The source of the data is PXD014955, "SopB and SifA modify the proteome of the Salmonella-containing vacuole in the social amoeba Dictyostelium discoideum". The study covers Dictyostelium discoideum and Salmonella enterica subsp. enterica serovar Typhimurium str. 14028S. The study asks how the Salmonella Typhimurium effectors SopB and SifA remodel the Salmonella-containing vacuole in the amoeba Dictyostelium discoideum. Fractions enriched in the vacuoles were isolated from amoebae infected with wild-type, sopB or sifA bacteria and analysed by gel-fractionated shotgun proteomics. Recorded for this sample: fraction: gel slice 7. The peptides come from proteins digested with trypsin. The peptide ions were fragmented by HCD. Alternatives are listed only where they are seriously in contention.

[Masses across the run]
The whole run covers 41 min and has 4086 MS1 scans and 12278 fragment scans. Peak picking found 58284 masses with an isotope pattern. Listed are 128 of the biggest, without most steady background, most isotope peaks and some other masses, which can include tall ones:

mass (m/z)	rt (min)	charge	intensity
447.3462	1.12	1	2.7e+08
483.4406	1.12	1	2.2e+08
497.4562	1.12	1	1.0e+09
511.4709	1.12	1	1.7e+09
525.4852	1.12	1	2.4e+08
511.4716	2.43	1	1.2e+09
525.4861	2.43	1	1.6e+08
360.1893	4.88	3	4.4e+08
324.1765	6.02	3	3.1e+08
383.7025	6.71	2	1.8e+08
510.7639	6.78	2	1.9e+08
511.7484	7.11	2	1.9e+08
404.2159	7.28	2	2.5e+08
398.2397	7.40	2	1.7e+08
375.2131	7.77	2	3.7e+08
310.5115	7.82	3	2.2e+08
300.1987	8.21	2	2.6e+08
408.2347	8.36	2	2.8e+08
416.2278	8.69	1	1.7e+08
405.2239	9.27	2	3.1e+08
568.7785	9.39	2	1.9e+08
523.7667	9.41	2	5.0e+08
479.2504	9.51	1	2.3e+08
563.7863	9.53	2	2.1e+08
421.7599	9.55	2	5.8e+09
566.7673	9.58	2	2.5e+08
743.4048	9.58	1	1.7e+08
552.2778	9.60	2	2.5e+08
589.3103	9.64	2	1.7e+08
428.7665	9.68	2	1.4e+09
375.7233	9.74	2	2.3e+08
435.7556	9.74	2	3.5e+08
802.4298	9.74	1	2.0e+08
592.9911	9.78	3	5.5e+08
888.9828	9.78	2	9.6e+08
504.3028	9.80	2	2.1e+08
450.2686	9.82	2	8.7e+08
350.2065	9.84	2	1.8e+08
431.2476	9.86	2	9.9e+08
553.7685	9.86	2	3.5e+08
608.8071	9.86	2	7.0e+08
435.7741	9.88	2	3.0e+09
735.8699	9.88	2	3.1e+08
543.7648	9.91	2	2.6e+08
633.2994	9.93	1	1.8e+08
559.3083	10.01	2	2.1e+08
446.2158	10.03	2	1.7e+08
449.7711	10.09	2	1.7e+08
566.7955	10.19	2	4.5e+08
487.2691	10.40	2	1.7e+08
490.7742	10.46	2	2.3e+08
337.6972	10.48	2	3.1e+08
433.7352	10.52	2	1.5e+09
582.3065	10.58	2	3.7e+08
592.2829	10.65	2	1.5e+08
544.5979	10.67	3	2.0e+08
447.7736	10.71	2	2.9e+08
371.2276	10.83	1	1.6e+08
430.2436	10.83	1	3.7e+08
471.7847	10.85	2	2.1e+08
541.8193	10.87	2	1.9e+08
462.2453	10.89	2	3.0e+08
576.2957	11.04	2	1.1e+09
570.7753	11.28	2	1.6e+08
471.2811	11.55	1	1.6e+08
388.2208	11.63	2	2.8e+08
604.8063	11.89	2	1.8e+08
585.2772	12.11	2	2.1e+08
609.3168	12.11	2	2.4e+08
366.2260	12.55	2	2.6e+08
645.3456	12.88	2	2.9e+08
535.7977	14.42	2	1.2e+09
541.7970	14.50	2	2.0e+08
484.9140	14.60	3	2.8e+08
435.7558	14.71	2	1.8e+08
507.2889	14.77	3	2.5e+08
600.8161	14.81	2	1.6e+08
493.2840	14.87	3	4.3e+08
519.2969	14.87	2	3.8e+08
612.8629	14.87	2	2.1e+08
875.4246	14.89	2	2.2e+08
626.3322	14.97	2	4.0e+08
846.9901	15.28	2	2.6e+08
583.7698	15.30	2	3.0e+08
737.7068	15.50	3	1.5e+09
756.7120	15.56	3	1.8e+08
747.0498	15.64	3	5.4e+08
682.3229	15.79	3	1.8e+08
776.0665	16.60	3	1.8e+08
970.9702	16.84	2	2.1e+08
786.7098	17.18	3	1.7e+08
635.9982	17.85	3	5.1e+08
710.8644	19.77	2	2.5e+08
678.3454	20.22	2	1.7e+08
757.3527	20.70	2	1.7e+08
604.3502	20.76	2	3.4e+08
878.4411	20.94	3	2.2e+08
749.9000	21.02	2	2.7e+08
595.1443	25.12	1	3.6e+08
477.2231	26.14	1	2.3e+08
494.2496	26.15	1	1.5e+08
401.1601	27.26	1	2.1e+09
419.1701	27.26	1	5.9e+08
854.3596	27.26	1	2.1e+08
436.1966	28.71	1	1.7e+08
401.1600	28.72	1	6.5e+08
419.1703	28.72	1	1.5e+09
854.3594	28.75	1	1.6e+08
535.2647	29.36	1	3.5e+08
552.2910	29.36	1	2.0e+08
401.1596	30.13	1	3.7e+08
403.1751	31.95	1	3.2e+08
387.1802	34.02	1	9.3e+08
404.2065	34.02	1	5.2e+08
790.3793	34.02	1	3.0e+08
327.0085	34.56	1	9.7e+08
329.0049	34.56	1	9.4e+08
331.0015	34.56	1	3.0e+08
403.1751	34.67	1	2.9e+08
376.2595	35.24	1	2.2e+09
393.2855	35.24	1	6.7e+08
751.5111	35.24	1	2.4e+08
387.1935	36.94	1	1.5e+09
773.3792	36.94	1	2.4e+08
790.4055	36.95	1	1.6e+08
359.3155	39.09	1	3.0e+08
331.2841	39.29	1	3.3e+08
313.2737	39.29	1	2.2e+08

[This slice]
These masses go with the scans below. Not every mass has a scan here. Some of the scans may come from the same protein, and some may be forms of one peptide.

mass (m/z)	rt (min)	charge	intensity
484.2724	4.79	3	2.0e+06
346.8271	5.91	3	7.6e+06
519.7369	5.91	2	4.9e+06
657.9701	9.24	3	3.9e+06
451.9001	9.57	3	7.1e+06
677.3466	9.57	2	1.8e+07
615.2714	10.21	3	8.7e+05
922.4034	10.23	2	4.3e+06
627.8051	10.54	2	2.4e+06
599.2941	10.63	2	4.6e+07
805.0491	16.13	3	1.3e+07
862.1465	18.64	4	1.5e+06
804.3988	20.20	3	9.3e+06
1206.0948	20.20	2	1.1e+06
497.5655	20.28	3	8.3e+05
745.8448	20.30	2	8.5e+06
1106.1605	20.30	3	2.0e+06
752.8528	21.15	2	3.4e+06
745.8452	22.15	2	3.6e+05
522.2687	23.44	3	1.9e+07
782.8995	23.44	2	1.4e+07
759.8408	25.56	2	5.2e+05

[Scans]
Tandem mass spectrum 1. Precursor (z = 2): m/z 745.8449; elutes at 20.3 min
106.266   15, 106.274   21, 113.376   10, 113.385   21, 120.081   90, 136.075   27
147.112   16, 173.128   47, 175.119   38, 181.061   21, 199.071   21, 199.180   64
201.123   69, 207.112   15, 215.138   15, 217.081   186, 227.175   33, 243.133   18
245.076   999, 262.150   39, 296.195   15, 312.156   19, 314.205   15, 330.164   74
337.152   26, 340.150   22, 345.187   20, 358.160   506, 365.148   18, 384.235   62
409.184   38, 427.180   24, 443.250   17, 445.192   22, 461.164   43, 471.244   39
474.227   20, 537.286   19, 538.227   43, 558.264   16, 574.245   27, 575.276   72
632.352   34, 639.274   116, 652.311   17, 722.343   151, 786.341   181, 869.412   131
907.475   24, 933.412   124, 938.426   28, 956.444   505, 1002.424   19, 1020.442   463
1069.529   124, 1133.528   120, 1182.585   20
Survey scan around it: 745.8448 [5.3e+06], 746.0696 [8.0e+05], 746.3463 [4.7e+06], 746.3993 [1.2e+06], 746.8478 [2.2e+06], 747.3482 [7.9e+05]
Plausible peptides:
* DELISFFTEM[Oxidation]SR | 0.99
Marked peaks:
120.08  imm(F)
173.13  IS-CO internal
175.12  y1+
199.18  LI-CO internal
201.12  IS internal
215.14  EL-CO internal
217.08  a2+
227.18  LI internal
243.13  EL internal
245.08  b2+
262.15  y2+
296.20  LIS-H2O internal
314.21  LIS internal
330.16  a3+
340.15  b3-H2O+
345.19  y3-CH4SO+
358.16  b3+
409.18  y3+
443.25  a4+
471.24  b4+
474.23  y4-CH4SO+
538.23  y4+
558.26  y9-H2O++
575.28  y5-CH4SO+
639.27  y5+
722.34  y6-CH4SO+
786.34  y6+
869.41  y7-CH4SO+
933.41  y7+
956.44  y8-CH4SO+
1002.42  y8-H2O+
1020.44  y8+
1069.53  y9-CH4SO+
1133.53  y9+

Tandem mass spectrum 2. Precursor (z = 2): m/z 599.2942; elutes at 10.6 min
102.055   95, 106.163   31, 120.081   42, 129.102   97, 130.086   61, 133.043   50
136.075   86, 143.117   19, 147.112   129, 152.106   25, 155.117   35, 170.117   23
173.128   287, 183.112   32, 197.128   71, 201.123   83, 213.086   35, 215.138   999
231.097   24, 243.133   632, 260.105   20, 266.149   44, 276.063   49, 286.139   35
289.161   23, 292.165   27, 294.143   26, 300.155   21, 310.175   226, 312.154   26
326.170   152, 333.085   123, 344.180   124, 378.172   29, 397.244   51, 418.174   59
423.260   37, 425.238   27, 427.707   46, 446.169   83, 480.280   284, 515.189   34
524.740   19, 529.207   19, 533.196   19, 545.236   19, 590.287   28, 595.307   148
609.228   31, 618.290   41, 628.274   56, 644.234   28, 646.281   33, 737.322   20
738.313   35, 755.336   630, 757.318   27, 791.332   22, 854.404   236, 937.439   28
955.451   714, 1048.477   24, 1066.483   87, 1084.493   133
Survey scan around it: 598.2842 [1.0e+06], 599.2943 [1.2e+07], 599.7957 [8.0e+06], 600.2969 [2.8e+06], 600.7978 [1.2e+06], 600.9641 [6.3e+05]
Plausible peptides:
* LETVC[Carbamidomethyl]DGLYK | 0.99
Marked peaks:
102.06  imm(E)
129.10  y1-H2O+
130.09  y1-NH3+
133.04  imm(C(cam))
136.08  imm(Y)
147.11  y1+
173.13  TV-CO internal
183.11  TV-H2O internal
201.12  TV internal
213.09  ET-H2O internal
215.14  a2+
231.10  ET internal
243.13  b2+
260.11  VC[Carbamidomethyl] internal
276.06  C[Carbamidomethyl]D internal
286.14  DGL internal
292.17  y2-H2O+
310.18  y2+
326.17  b3-H2O+
333.09  C[Carbamidomethyl]DG internal
344.18  b3+
378.17  y6++
423.26  y3+
425.24  b4-H2O+
427.71  y7++
446.17  C[Carbamidomethyl]DGL internal
480.28  y4+
590.29  parent-H2O++
595.31  y5+
737.32  y6-H2O+
738.31  y6-NH3+
755.34  y6+
757.32  b7-H2O+
854.40  y7+
937.44  y8-H2O+
955.45  y8+
1066.48  y9-H2O+
1084.49  y9+

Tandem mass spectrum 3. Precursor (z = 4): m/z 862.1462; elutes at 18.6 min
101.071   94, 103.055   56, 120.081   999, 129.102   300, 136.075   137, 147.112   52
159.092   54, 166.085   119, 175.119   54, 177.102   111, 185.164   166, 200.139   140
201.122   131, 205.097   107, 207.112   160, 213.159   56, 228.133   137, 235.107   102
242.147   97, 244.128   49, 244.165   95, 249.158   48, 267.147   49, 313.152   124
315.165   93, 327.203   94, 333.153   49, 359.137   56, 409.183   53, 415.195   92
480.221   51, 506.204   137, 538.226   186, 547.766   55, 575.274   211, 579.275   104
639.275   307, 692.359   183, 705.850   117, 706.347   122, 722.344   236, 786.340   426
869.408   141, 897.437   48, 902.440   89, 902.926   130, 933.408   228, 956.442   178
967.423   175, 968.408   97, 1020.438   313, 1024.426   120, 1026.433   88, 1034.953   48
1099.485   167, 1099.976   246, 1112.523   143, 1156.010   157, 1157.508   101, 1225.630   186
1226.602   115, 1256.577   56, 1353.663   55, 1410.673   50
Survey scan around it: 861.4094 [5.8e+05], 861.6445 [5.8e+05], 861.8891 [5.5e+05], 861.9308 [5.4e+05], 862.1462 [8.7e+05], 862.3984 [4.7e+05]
Plausible peptides:
* KADTYLC[Carbamidomethyl]DGPSDSTVTNKDELISFFTEM[Oxidation]SR with an M+2 precursor | 0.99
Marked peaks:
120.08  imm(F)
136.08  imm(Y)
175.12  y1+
200.14  b2+
201.12  TV internal
205.10  y3++
207.11  SF-CO internal
235.11  SF internal
244.13  KD internal
315.17  b3+
409.18  y3+
538.23  y4+
575.27  y5-CH4SO+
579.28  b5+
639.28  y5+
692.36  b6+
722.34  y6-CH4SO+
786.34  y6+
869.41  y7-CH4SO+
933.41  y7+
956.44  y8-CH4SO+
967.42  b8+
1020.44  y8+
1024.43  b9+
1026.43  b19-NH3++
1034.95  b19++
1099.49  b20++
1156.01  b21++

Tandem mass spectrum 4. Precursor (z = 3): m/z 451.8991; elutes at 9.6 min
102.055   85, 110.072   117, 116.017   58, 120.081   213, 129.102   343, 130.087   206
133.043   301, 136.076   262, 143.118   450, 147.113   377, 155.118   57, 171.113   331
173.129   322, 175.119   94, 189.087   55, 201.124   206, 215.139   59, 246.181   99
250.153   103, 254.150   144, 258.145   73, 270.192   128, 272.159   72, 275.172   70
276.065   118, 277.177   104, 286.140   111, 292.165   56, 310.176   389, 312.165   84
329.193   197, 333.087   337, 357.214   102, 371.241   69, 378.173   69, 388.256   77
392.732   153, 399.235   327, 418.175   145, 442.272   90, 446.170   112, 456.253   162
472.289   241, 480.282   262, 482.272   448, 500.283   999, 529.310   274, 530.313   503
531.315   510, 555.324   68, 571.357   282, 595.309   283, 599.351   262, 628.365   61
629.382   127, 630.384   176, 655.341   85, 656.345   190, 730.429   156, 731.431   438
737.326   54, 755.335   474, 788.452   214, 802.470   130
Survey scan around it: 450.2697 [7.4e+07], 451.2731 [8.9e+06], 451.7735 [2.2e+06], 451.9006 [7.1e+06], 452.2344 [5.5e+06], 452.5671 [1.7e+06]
Against scan 2, this peptide measures about 156.10 Da heavier. Shared peaks include scan 2's y1+, y2+, y4+, y5+, y6+ and y6++. Moved by the same mass: that scan's b2+ to 399.24 (b3+ here), b3+ to 500.28 (b4+ here).
Plausible peptides:
* RLETVC[Carbamidomethyl]DGLYK | 0.99
Marked peaks:
102.06  imm(E)
129.10  y1-H2O+
130.09  y1-NH3+
133.04  imm(C(cam))
136.08  imm(Y)
147.11  y1+
270.19  b2+
286.14  DGL internal
292.17  y2-H2O+
310.18  y2+
333.09  C[Carbamidomethyl]DG internal
371.24  a3+
378.17  y6++
399.24  b3+
446.17  C[Carbamidomethyl]DGL internal
472.29  a4+
480.28  y4+
482.27  b4-H2O+
500.28  b4+
571.36  a5+
595.31  y5+
599.35  b5+
737.33  y6-H2O+
755.34  y6+

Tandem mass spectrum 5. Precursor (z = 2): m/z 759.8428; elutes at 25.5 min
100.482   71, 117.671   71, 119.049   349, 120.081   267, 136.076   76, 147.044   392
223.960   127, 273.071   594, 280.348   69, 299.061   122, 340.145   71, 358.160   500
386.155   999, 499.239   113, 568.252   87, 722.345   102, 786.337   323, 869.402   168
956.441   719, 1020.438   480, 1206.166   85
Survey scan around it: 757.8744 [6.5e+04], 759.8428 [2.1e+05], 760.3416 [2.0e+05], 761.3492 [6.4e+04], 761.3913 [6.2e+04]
Plausible peptides:
* [Formyl]-DELISFFTEM[Oxidation]SR | 0.40
* another sequence or form | 0.60
Marked peaks:
120.08  imm(F)
273.07  b2+
358.16  a3+
386.16  b3+
499.24  b4+
722.35  y6-CH4SO+
786.34  y6+
956.44  y8-CH4SO+
1020.44  y8+

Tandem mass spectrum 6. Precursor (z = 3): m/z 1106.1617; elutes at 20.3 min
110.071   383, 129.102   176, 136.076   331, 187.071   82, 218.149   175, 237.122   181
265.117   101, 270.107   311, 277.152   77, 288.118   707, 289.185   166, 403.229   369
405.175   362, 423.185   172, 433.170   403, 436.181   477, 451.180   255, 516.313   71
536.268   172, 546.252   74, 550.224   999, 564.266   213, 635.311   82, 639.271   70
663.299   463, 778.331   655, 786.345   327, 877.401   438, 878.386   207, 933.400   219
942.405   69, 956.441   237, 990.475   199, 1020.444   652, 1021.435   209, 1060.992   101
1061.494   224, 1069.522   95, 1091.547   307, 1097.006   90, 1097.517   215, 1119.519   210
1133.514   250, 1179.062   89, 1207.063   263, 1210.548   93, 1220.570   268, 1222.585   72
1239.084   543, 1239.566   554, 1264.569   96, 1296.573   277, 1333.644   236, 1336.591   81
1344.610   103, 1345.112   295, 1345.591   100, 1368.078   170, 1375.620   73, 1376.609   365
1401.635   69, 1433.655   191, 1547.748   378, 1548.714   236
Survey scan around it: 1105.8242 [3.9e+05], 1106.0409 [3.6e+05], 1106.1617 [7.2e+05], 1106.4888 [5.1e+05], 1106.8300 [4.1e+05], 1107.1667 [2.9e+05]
Plausible peptides:
* ADTYLC[Carbamidomethyl]DGPSDSTVTNKDELISFFTEM[Oxidation]SR with an M+1 precursor | 0.90
Marked peaks:
136.08  imm(Y)
187.07  b2+
270.11  b3-H2O+
288.12  b3+
423.19  a4+
433.17  b4-H2O+
451.18  b4+
536.27  a5+
546.25  b5-H2O+
564.27  b5+
639.27  y5+
786.35  y6+
933.40  y7+
956.44  y8-CH4SO+
1020.44  y8+
1060.99  y18++
1061.49  y18++ isotope
1069.52  y9-CH4SO+
1133.51  y9+
1210.55  y21++
1239.08  y22++
1296.57  y23++
1344.61  y24-CH4SO++
1345.11  y24-CH4SO++ isotope
1368.08  y24-NH3++
1376.61  y24++

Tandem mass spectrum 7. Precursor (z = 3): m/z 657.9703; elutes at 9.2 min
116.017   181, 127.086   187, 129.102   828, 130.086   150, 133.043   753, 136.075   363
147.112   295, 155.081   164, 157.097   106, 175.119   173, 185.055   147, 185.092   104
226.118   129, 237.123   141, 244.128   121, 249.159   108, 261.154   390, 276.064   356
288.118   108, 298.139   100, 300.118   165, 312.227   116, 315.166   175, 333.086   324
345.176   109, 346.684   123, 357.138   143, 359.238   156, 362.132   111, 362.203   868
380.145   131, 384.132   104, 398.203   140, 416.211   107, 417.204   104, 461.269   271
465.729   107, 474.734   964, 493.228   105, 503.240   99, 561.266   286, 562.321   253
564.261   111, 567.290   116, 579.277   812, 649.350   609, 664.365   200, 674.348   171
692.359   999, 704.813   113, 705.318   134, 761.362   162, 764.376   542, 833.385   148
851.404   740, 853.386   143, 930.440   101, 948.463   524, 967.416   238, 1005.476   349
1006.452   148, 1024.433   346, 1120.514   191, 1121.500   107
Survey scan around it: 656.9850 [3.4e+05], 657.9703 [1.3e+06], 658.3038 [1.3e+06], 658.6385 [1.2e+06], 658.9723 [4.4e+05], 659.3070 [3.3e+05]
Plausible peptides:
* KADTYLC[Carbamidomethyl]DGPSDSTVTNK | 0.99
Marked peaks:
127.09  GP-CO internal
129.10  y1-H2O+
130.09  y1-NH3+
133.04  imm(C(cam))
136.08  imm(Y)
147.11  y1+
155.08  GP internal
157.10  PS-CO internal
185.09  PS internal
244.13  y2-NH3+
261.15  y2+
276.06  C[Carbamidomethyl]D internal
288.12  ADT internal
298.14  b3-NH3+
300.12  PSD internal
315.17  b3+
333.09  C[Carbamidomethyl]DG internal
345.18  y3-NH3+
346.68  b6++
357.14  DGPS internal
362.13  DTY-H2O internal
362.20  y3+
380.15  DTY internal
398.20  b4-H2O+
416.21  b4+
417.20  y8-H2O++
461.27  y4+
465.73  y9-H2O++
474.73  y9++
493.23  DTYL internal
503.24  y10++
561.27  b5-H2O+
562.32  y5+
579.28  b5+
649.35  y6+
664.37  a6+
674.35  b6-H2O+
692.36  b6+
764.38  y7+
833.39  y8-H2O+
851.40  y8+
930.44  y9-H2O+
948.46  y9+
967.42  b8+
1005.48  y10+
1024.43  b9+
1120.51  y11+
1121.50  b10+

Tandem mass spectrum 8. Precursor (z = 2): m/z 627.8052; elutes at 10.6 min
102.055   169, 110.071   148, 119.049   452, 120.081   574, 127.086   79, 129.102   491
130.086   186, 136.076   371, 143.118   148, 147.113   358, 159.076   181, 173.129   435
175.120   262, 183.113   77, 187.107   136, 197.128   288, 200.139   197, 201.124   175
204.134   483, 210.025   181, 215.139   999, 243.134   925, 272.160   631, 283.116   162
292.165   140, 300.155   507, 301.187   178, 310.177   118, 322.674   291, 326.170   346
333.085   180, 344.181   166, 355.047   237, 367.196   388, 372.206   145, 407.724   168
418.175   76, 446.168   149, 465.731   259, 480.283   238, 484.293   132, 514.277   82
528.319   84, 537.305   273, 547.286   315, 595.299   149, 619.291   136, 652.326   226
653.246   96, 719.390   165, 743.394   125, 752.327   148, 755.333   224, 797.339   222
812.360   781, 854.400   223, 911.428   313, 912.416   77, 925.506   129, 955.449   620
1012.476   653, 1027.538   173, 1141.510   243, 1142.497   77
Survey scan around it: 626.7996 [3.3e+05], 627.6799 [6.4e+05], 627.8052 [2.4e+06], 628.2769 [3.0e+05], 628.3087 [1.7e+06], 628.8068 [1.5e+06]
Against scan 2, the neutral mass is about 57.02 Da heavier. Recurring here: scan 2's b2+, b3+, y1+, y2+ and y4+. Shifted by that mass: that scan's y5+ to 652.33, y6+ to 812.36, y7+ to 911.43, y8+ to 1012.48, y9+ to 1141.51.
Plausible peptides:
* LETVC[Carbamidomethyl]D[Carbamidomethyl]GLYK | 0.60
* another sequence or form | 0.40
Marked peaks:
102.06  imm(E)
129.10  y1-H2O+
130.09  y1-NH3+
136.08  imm(Y)
147.11  y1+
215.14  a2+
243.13  b2+
292.17  y2-H2O+
310.18  y2+
326.17  b3-H2O+
344.18  b3+
480.28  y4+
619.29  parent-NH3++
652.33  y5+
812.36  y6+
911.43  y7+
1012.48  y8+
1141.51  y9+

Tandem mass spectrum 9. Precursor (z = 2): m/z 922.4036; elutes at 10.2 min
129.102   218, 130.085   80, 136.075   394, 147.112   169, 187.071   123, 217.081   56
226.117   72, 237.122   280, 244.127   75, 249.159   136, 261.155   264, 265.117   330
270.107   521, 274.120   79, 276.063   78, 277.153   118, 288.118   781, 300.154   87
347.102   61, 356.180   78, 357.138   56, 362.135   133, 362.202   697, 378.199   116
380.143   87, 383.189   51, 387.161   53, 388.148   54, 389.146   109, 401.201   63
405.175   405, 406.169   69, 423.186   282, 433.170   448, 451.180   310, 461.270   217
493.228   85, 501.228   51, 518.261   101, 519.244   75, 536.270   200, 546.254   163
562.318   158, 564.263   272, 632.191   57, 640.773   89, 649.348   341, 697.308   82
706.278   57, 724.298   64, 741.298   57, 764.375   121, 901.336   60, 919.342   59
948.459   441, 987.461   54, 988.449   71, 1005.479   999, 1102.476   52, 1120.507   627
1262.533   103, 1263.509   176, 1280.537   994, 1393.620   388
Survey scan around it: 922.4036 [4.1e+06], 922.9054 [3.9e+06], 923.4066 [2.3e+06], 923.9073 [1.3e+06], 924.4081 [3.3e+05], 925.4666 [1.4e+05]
Against scan 7, the neutral mass is about 128.10 Da lighter. Shared peaks include scan 7's y3+, y4+, y5+, y6+, y7+, y9+, y10+ and y11+. Moved by the same mass: scan 7's b3+ to 187.07 (b2+ here), b4+ to 288.12 (b3+ here), b5+ to 451.18 (b4+ here), b6+ to 564.26 (b5+ here).
Plausible peptides:
* ADTYLC[Carbamidomethyl]DGPSDSTVTNK | 0.99
Marked peaks:
129.10  y1-H2O+
130.09  y1-NH3+
136.08  imm(Y)
147.11  y1+
187.07  b2+
217.08  DT internal
237.12  TY-CO internal
244.13  y2-NH3+
249.16  YL-CO internal
261.16  y2+
265.12  TY internal
270.11  b3-H2O+
274.12  LC[Carbamidomethyl] internal
276.06  C[Carbamidomethyl]D internal
277.15  YL internal
288.12  b3+
357.14  DGPS internal
362.14  DTY-H2O internal
362.20  y3+
378.20  TYL internal
380.14  DTY internal
389.15  LC[Carbamidomethyl]D internal
423.19  a4+
433.17  b4-H2O+
451.18  b4+
461.27  y4+
493.23  DTYL internal
536.27  a5+
546.25  b5-H2O+
562.32  y5+
564.26  b5+
640.77  y12++
649.35  y6+
697.31  y13++
706.28  b6-H2O+
724.30  b6+
764.38  y7+
948.46  y9+
987.46  y10-H2O+
988.45  y10-NH3+
1005.48  y10+
1120.51  y11+
1262.53  y12-H2O+
1263.51  y12-NH3+
1280.54  y12+
1393.62  y13+

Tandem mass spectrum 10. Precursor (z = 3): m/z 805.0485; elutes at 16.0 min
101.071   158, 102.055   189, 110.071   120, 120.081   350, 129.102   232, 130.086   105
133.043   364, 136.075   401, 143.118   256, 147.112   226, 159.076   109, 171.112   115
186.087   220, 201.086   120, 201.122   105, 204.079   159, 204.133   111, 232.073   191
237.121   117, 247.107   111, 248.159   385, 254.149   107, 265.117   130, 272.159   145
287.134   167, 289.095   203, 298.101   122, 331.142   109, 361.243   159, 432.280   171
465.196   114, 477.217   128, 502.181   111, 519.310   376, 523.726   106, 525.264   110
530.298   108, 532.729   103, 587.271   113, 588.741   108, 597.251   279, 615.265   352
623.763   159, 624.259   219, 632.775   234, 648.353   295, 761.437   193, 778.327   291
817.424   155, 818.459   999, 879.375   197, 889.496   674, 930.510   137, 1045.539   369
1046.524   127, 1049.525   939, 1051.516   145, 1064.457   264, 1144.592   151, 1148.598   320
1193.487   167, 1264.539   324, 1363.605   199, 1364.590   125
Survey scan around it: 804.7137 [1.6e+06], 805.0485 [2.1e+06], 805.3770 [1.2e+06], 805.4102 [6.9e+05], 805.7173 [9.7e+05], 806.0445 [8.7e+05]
Plausible peptides:
* GFC[Carbamidomethyl]HLYTGQEAVC[Carbamidomethyl]AGLESAITK with an M+1 precursor | 0.99
Marked peaks:
101.07  imm(Q)
102.06  imm(E)
110.07  imm(H)
120.08  imm(F)
129.10  y1-H2O+
130.09  y1-NH3+
133.04  imm(C(cam))
136.08  imm(Y)
143.12  AV-CO internal
147.11  y1+
159.08  TG internal
171.11  AV internal
186.09  GQ internal
201.09  EA internal
204.08  C[Carbamidomethyl]A-CO internal
232.07  C[Carbamidomethyl]A internal
237.12  YT-CO internal
247.11  YT-H2O internal
248.16  y2+
254.15  SAI-H2O internal
265.12  YT internal
272.16  SAI internal
287.13  TGQ internal
289.10  C[Carbamidomethyl]AG internal
331.14  AVC[Carbamidomethyl] internal
361.24  y3+
432.28  y4+
502.18  b4+
519.31  y5+
523.73  b9-H2O++
525.26  y10++
532.73  b9++
587.27  a5+
588.74  b10-NH3++
597.25  b10++
615.27  b5+
623.76  b11-H2O++
624.26  b11-NH3++
632.78  b11++
648.35  y6+
761.44  y7+
778.33  b6+
818.46  y8+
879.38  b7+
889.50  y9+
1049.53  y10+
1064.46  b9+
1148.60  y11+
1193.49  b10+
1264.54  b11+
1363.61  b12+

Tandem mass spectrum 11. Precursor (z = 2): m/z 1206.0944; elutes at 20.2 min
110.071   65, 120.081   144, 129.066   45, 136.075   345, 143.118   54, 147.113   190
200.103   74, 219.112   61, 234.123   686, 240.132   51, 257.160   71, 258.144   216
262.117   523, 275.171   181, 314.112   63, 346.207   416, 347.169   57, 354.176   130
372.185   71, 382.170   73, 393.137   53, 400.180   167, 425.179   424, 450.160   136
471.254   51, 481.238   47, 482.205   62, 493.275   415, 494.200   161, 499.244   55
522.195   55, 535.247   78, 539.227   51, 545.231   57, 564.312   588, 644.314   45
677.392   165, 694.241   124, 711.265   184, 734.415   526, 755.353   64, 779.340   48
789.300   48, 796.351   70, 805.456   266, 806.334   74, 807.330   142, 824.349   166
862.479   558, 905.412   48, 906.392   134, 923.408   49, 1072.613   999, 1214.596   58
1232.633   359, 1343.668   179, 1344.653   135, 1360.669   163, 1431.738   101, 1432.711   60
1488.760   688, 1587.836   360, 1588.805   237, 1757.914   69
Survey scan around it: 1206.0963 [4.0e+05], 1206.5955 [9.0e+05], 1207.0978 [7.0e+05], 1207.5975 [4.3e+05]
Plausible peptides:
* NFYGGN[Deamidated]GIVGAQC[Carbamidomethyl]PLGAGIAFAQK | 0.90
Marked peaks:
120.08  imm(F)
129.07  GA internal
136.08  imm(Y)
147.11  y1+
200.10  AQ internal
219.11  AF internal
234.12  a2+
257.16  y2-H2O+
258.14  y2-NH3+
262.12  b2+
275.17  y2+
346.21  y3+
347.17  FAQ internal
393.14  YGGN[Deamidated] internal
425.18  b3+
482.21  b4+
493.28  y4+
522.20  b5-NH3+
539.23  b5+
564.31  y5+
677.39  y6+
694.24  b7-NH3+
711.27  b7+
734.42  y7+
805.46  y8+
806.33  b8-H2O+
807.33  b8-NH3+
824.35  b8+
862.48  y9+
905.41  b9-H2O+
906.39  b9-NH3+
923.41  b9+
1072.61  y11+
1232.63  y12+
1343.67  y13-NH3+
1431.74  y14+
1488.76  y15+
1587.84  y16+
1757.91  y18+

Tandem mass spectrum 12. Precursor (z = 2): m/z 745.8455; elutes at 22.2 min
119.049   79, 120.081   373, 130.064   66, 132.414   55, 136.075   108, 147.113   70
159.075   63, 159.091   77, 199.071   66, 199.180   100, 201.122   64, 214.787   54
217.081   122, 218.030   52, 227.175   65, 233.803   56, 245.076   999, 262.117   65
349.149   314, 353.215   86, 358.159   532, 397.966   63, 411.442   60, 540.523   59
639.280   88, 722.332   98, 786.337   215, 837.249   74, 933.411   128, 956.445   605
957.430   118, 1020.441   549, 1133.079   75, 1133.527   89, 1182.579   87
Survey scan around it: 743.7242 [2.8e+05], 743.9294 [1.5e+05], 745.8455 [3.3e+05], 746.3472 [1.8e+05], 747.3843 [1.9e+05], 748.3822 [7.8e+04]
Same precursor as scan 1, but 2 min later. Recurring here: that scan's b2+, b3+, y5+, y6+, y7+, y8+ and y9+.
Plausible peptides:
* DELISFFTEM[Oxidation]SR | 0.99
Marked peaks:
120.08  imm(F)
199.18  LI-CO internal
201.12  IS internal
217.08  a2+
227.18  LI internal
245.08  b2+
358.16  b3+
639.28  y5+
786.34  y6+
933.41  y7+
956.45  y8-CH4SO+
1020.44  y8+
1133.53  y9+

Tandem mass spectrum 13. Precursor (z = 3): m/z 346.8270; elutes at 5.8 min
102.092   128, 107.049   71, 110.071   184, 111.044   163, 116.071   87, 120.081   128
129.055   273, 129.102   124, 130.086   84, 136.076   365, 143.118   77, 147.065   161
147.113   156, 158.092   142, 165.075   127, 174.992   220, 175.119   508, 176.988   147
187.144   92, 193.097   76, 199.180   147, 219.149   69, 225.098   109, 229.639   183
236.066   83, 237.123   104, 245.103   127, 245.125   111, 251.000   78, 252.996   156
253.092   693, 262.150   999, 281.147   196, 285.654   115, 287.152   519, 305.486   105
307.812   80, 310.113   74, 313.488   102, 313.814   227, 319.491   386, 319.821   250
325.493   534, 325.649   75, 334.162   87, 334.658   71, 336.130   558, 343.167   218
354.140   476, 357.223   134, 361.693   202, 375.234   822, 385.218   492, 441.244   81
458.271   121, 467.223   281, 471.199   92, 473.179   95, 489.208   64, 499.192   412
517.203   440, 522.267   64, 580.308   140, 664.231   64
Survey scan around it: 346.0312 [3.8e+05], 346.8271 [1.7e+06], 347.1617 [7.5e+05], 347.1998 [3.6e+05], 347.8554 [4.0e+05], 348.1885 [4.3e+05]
Plausible peptides:
* DHTYM[Oxidation]LSR | 0.99
Marked peaks:
110.07  imm(H)
136.08  imm(Y)
158.09  y1-NH3+
175.12  y1+
225.10  a2+
245.13  y2-NH3+
253.09  b2+
262.15  y2+
325.49  parent-CH4SO+++
334.16  y5-H2O++
334.66  y5-NH3++
336.13  b3-H2O+
343.17  y5++
354.14  b3+
357.22  y3-H2O+
375.23  y3+
458.27  y4-CH4SO+
489.21  a4+
499.19  b4-H2O+
517.20  b4+
522.27  y4+
664.23  b5+

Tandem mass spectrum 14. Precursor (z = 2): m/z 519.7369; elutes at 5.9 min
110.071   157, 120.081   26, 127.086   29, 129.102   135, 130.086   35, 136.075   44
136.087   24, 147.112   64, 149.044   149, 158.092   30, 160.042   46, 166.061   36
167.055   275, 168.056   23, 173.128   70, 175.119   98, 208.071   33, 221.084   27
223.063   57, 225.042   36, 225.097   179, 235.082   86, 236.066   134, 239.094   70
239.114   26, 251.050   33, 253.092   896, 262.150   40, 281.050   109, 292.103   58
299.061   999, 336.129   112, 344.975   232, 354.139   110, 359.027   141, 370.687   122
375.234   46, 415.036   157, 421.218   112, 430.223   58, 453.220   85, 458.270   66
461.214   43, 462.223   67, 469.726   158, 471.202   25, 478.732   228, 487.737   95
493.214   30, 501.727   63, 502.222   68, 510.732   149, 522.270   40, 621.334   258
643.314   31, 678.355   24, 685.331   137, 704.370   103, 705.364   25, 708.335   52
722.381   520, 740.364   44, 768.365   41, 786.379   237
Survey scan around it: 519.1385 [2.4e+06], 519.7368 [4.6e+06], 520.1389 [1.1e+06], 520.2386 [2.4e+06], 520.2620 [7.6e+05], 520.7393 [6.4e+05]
The same neutral mass as scan 13, in a different charge state and at about the same time. The peaks in common include scan 13's b2+, b3+, y1+, y2+, y3+ and y4+.
Plausible peptides:
* DHTYM[Oxidation]LSR | 0.99
Marked peaks:
110.07  imm(H)
136.08  imm(Y)
158.09  y1-NH3+
175.12  y1+
225.10  a2+
235.08  b2-H2O+
253.09  b2+
262.15  y2+
336.13  b3-H2O+
354.14  b3+
375.23  y3+
430.22  y7-CH4SO++
453.22  y7-H2O++
458.27  y4-CH4SO+
462.22  y7++
487.74  parent-CH4SO++
510.73  parent-H2O++
522.27  y4+
621.33  y5-CH4SO+
685.33  y5+
722.38  y6-CH4SO+
768.37  y6-H2O+
786.38  y6+

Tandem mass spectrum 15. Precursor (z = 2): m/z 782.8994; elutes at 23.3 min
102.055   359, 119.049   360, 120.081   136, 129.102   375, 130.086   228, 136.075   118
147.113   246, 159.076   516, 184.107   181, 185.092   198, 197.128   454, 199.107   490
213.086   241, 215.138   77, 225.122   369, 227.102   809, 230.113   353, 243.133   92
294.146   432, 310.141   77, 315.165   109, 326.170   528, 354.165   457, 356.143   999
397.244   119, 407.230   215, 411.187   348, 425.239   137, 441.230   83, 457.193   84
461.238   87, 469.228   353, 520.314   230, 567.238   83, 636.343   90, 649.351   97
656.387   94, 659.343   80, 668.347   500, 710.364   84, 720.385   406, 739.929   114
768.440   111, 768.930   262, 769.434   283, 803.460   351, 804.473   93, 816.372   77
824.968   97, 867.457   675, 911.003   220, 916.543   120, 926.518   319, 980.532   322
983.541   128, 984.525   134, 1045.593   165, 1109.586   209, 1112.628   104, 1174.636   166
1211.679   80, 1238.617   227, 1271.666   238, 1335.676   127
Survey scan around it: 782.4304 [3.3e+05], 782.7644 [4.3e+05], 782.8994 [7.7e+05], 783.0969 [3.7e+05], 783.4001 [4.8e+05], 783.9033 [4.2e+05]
Plausible peptides:
* GATPEEIFAELLM[Oxidation]K | 0.99
Marked peaks:
102.06  imm(E)
120.08  imm(F)
129.10  y1-H2O+
130.09  y1-NH3+
147.11  y1+
230.11  b3+
294.15  y2+
356.14  PEE internal
407.23  y3+
457.19  TPEE internal
461.24  EIFA internal
469.23  PEEI internal
520.31  y4+
567.24  b6-H2O+
636.34  y11-CH4SO++
649.35  y5+
659.34  y11-H2O++
668.35  y11++
710.36  y12-NH3++
720.39  y6+
803.46  y7-CH4SO+
867.46  y7+
916.54  y8-CH4SO+
980.53  y8+
1045.59  y9-CH4SO+
1109.59  y9+
1174.64  y10-CH4SO+
1238.62  y10+
1271.67  b12+
1335.68  y11+

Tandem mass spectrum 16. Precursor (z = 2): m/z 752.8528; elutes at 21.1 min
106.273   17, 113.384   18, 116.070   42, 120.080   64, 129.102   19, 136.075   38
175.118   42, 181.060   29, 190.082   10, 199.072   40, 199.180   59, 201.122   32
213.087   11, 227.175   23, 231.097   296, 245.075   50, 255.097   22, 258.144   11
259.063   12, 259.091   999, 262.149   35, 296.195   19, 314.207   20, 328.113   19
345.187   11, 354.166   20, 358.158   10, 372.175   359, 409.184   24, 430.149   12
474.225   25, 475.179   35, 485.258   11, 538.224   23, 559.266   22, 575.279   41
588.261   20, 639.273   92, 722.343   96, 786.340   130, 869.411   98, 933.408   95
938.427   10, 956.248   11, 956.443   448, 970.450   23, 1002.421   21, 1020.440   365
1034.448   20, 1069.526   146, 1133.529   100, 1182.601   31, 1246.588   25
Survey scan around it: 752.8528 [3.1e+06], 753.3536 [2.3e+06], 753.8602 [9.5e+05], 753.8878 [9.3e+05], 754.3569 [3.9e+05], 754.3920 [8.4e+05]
Plausible peptides: unknown

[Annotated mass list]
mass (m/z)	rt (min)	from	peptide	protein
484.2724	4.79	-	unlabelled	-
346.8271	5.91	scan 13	DHTYM[Oxidation]LSR	pdhA
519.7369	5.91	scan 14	DHTYM[Oxidation]LSR	pdhA
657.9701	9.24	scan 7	KADTYLC[Carbamidomethyl]DGPSDSTVTNK	pdhA
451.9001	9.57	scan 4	RLETVC[Carbamidomethyl]DGLYK	pdhA
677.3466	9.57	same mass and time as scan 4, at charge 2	RLETVC[Carbamidomethyl]DGLYK	pdhA
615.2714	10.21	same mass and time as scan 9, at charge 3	ADTYLC[Carbamidomethyl]DGPSDSTVTNK	pdhA
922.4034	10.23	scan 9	ADTYLC[Carbamidomethyl]DGPSDSTVTNK	pdhA
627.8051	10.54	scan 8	LETVC[Carbamidomethyl]D[Carbamidomethyl]GLYK (uncertain)	pdhA, if the peptide is right
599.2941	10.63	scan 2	LETVC[Carbamidomethyl]DGLYK	pdhA
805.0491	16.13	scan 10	GFC[Carbamidomethyl]HLYTGQEAVC[Carbamidomethyl]AGLESAITK with an M+1 precursor	pdhA
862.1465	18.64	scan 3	KADTYLC[Carbamidomethyl]DGPSDSTVTNKDELISFFTEM[Oxidation]SR with an M+2 precursor	pdhA
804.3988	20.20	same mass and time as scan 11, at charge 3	NFYGGN[Deamidated]GIVGAQC[Carbamidomethyl]PLGAGIAFAQK	pdhA
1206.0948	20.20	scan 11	NFYGGN[Deamidated]GIVGAQC[Carbamidomethyl]PLGAGIAFAQK	pdhA
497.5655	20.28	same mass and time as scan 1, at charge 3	DELISFFTEM[Oxidation]SR	pdhA
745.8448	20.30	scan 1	DELISFFTEM[Oxidation]SR	pdhA
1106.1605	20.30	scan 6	ADTYLC[Carbamidomethyl]DGPSDSTVTNKDELISFFTEM[Oxidation]SR with an M+1 precursor	pdhA
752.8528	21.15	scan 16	unlabelled	-
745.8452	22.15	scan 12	DELISFFTEM[Oxidation]SR	pdhA
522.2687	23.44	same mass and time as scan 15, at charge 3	GATPEEIFAELLM[Oxidation]K	pdhA
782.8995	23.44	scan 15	GATPEEIFAELLM[Oxidation]K	pdhA
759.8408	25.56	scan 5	[Formyl]-DELISFFTEM[Oxidation]SR (only a guess)	pdhA, if the peptide is right

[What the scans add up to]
- Scans 1, 2, 3, 4, 6, 7, 9, 10, 11, 12, 13, 14 and 15: 11 peptides of Pyruvate dehydrogenase E1 component subunit alpha, mitochondrial (pdhA, Q54C70). These scans cover residues 32-61, 64-74, 80-101, 111-132 and 150-173 of its 377 residues. Scans 5 and 8 may belong here too.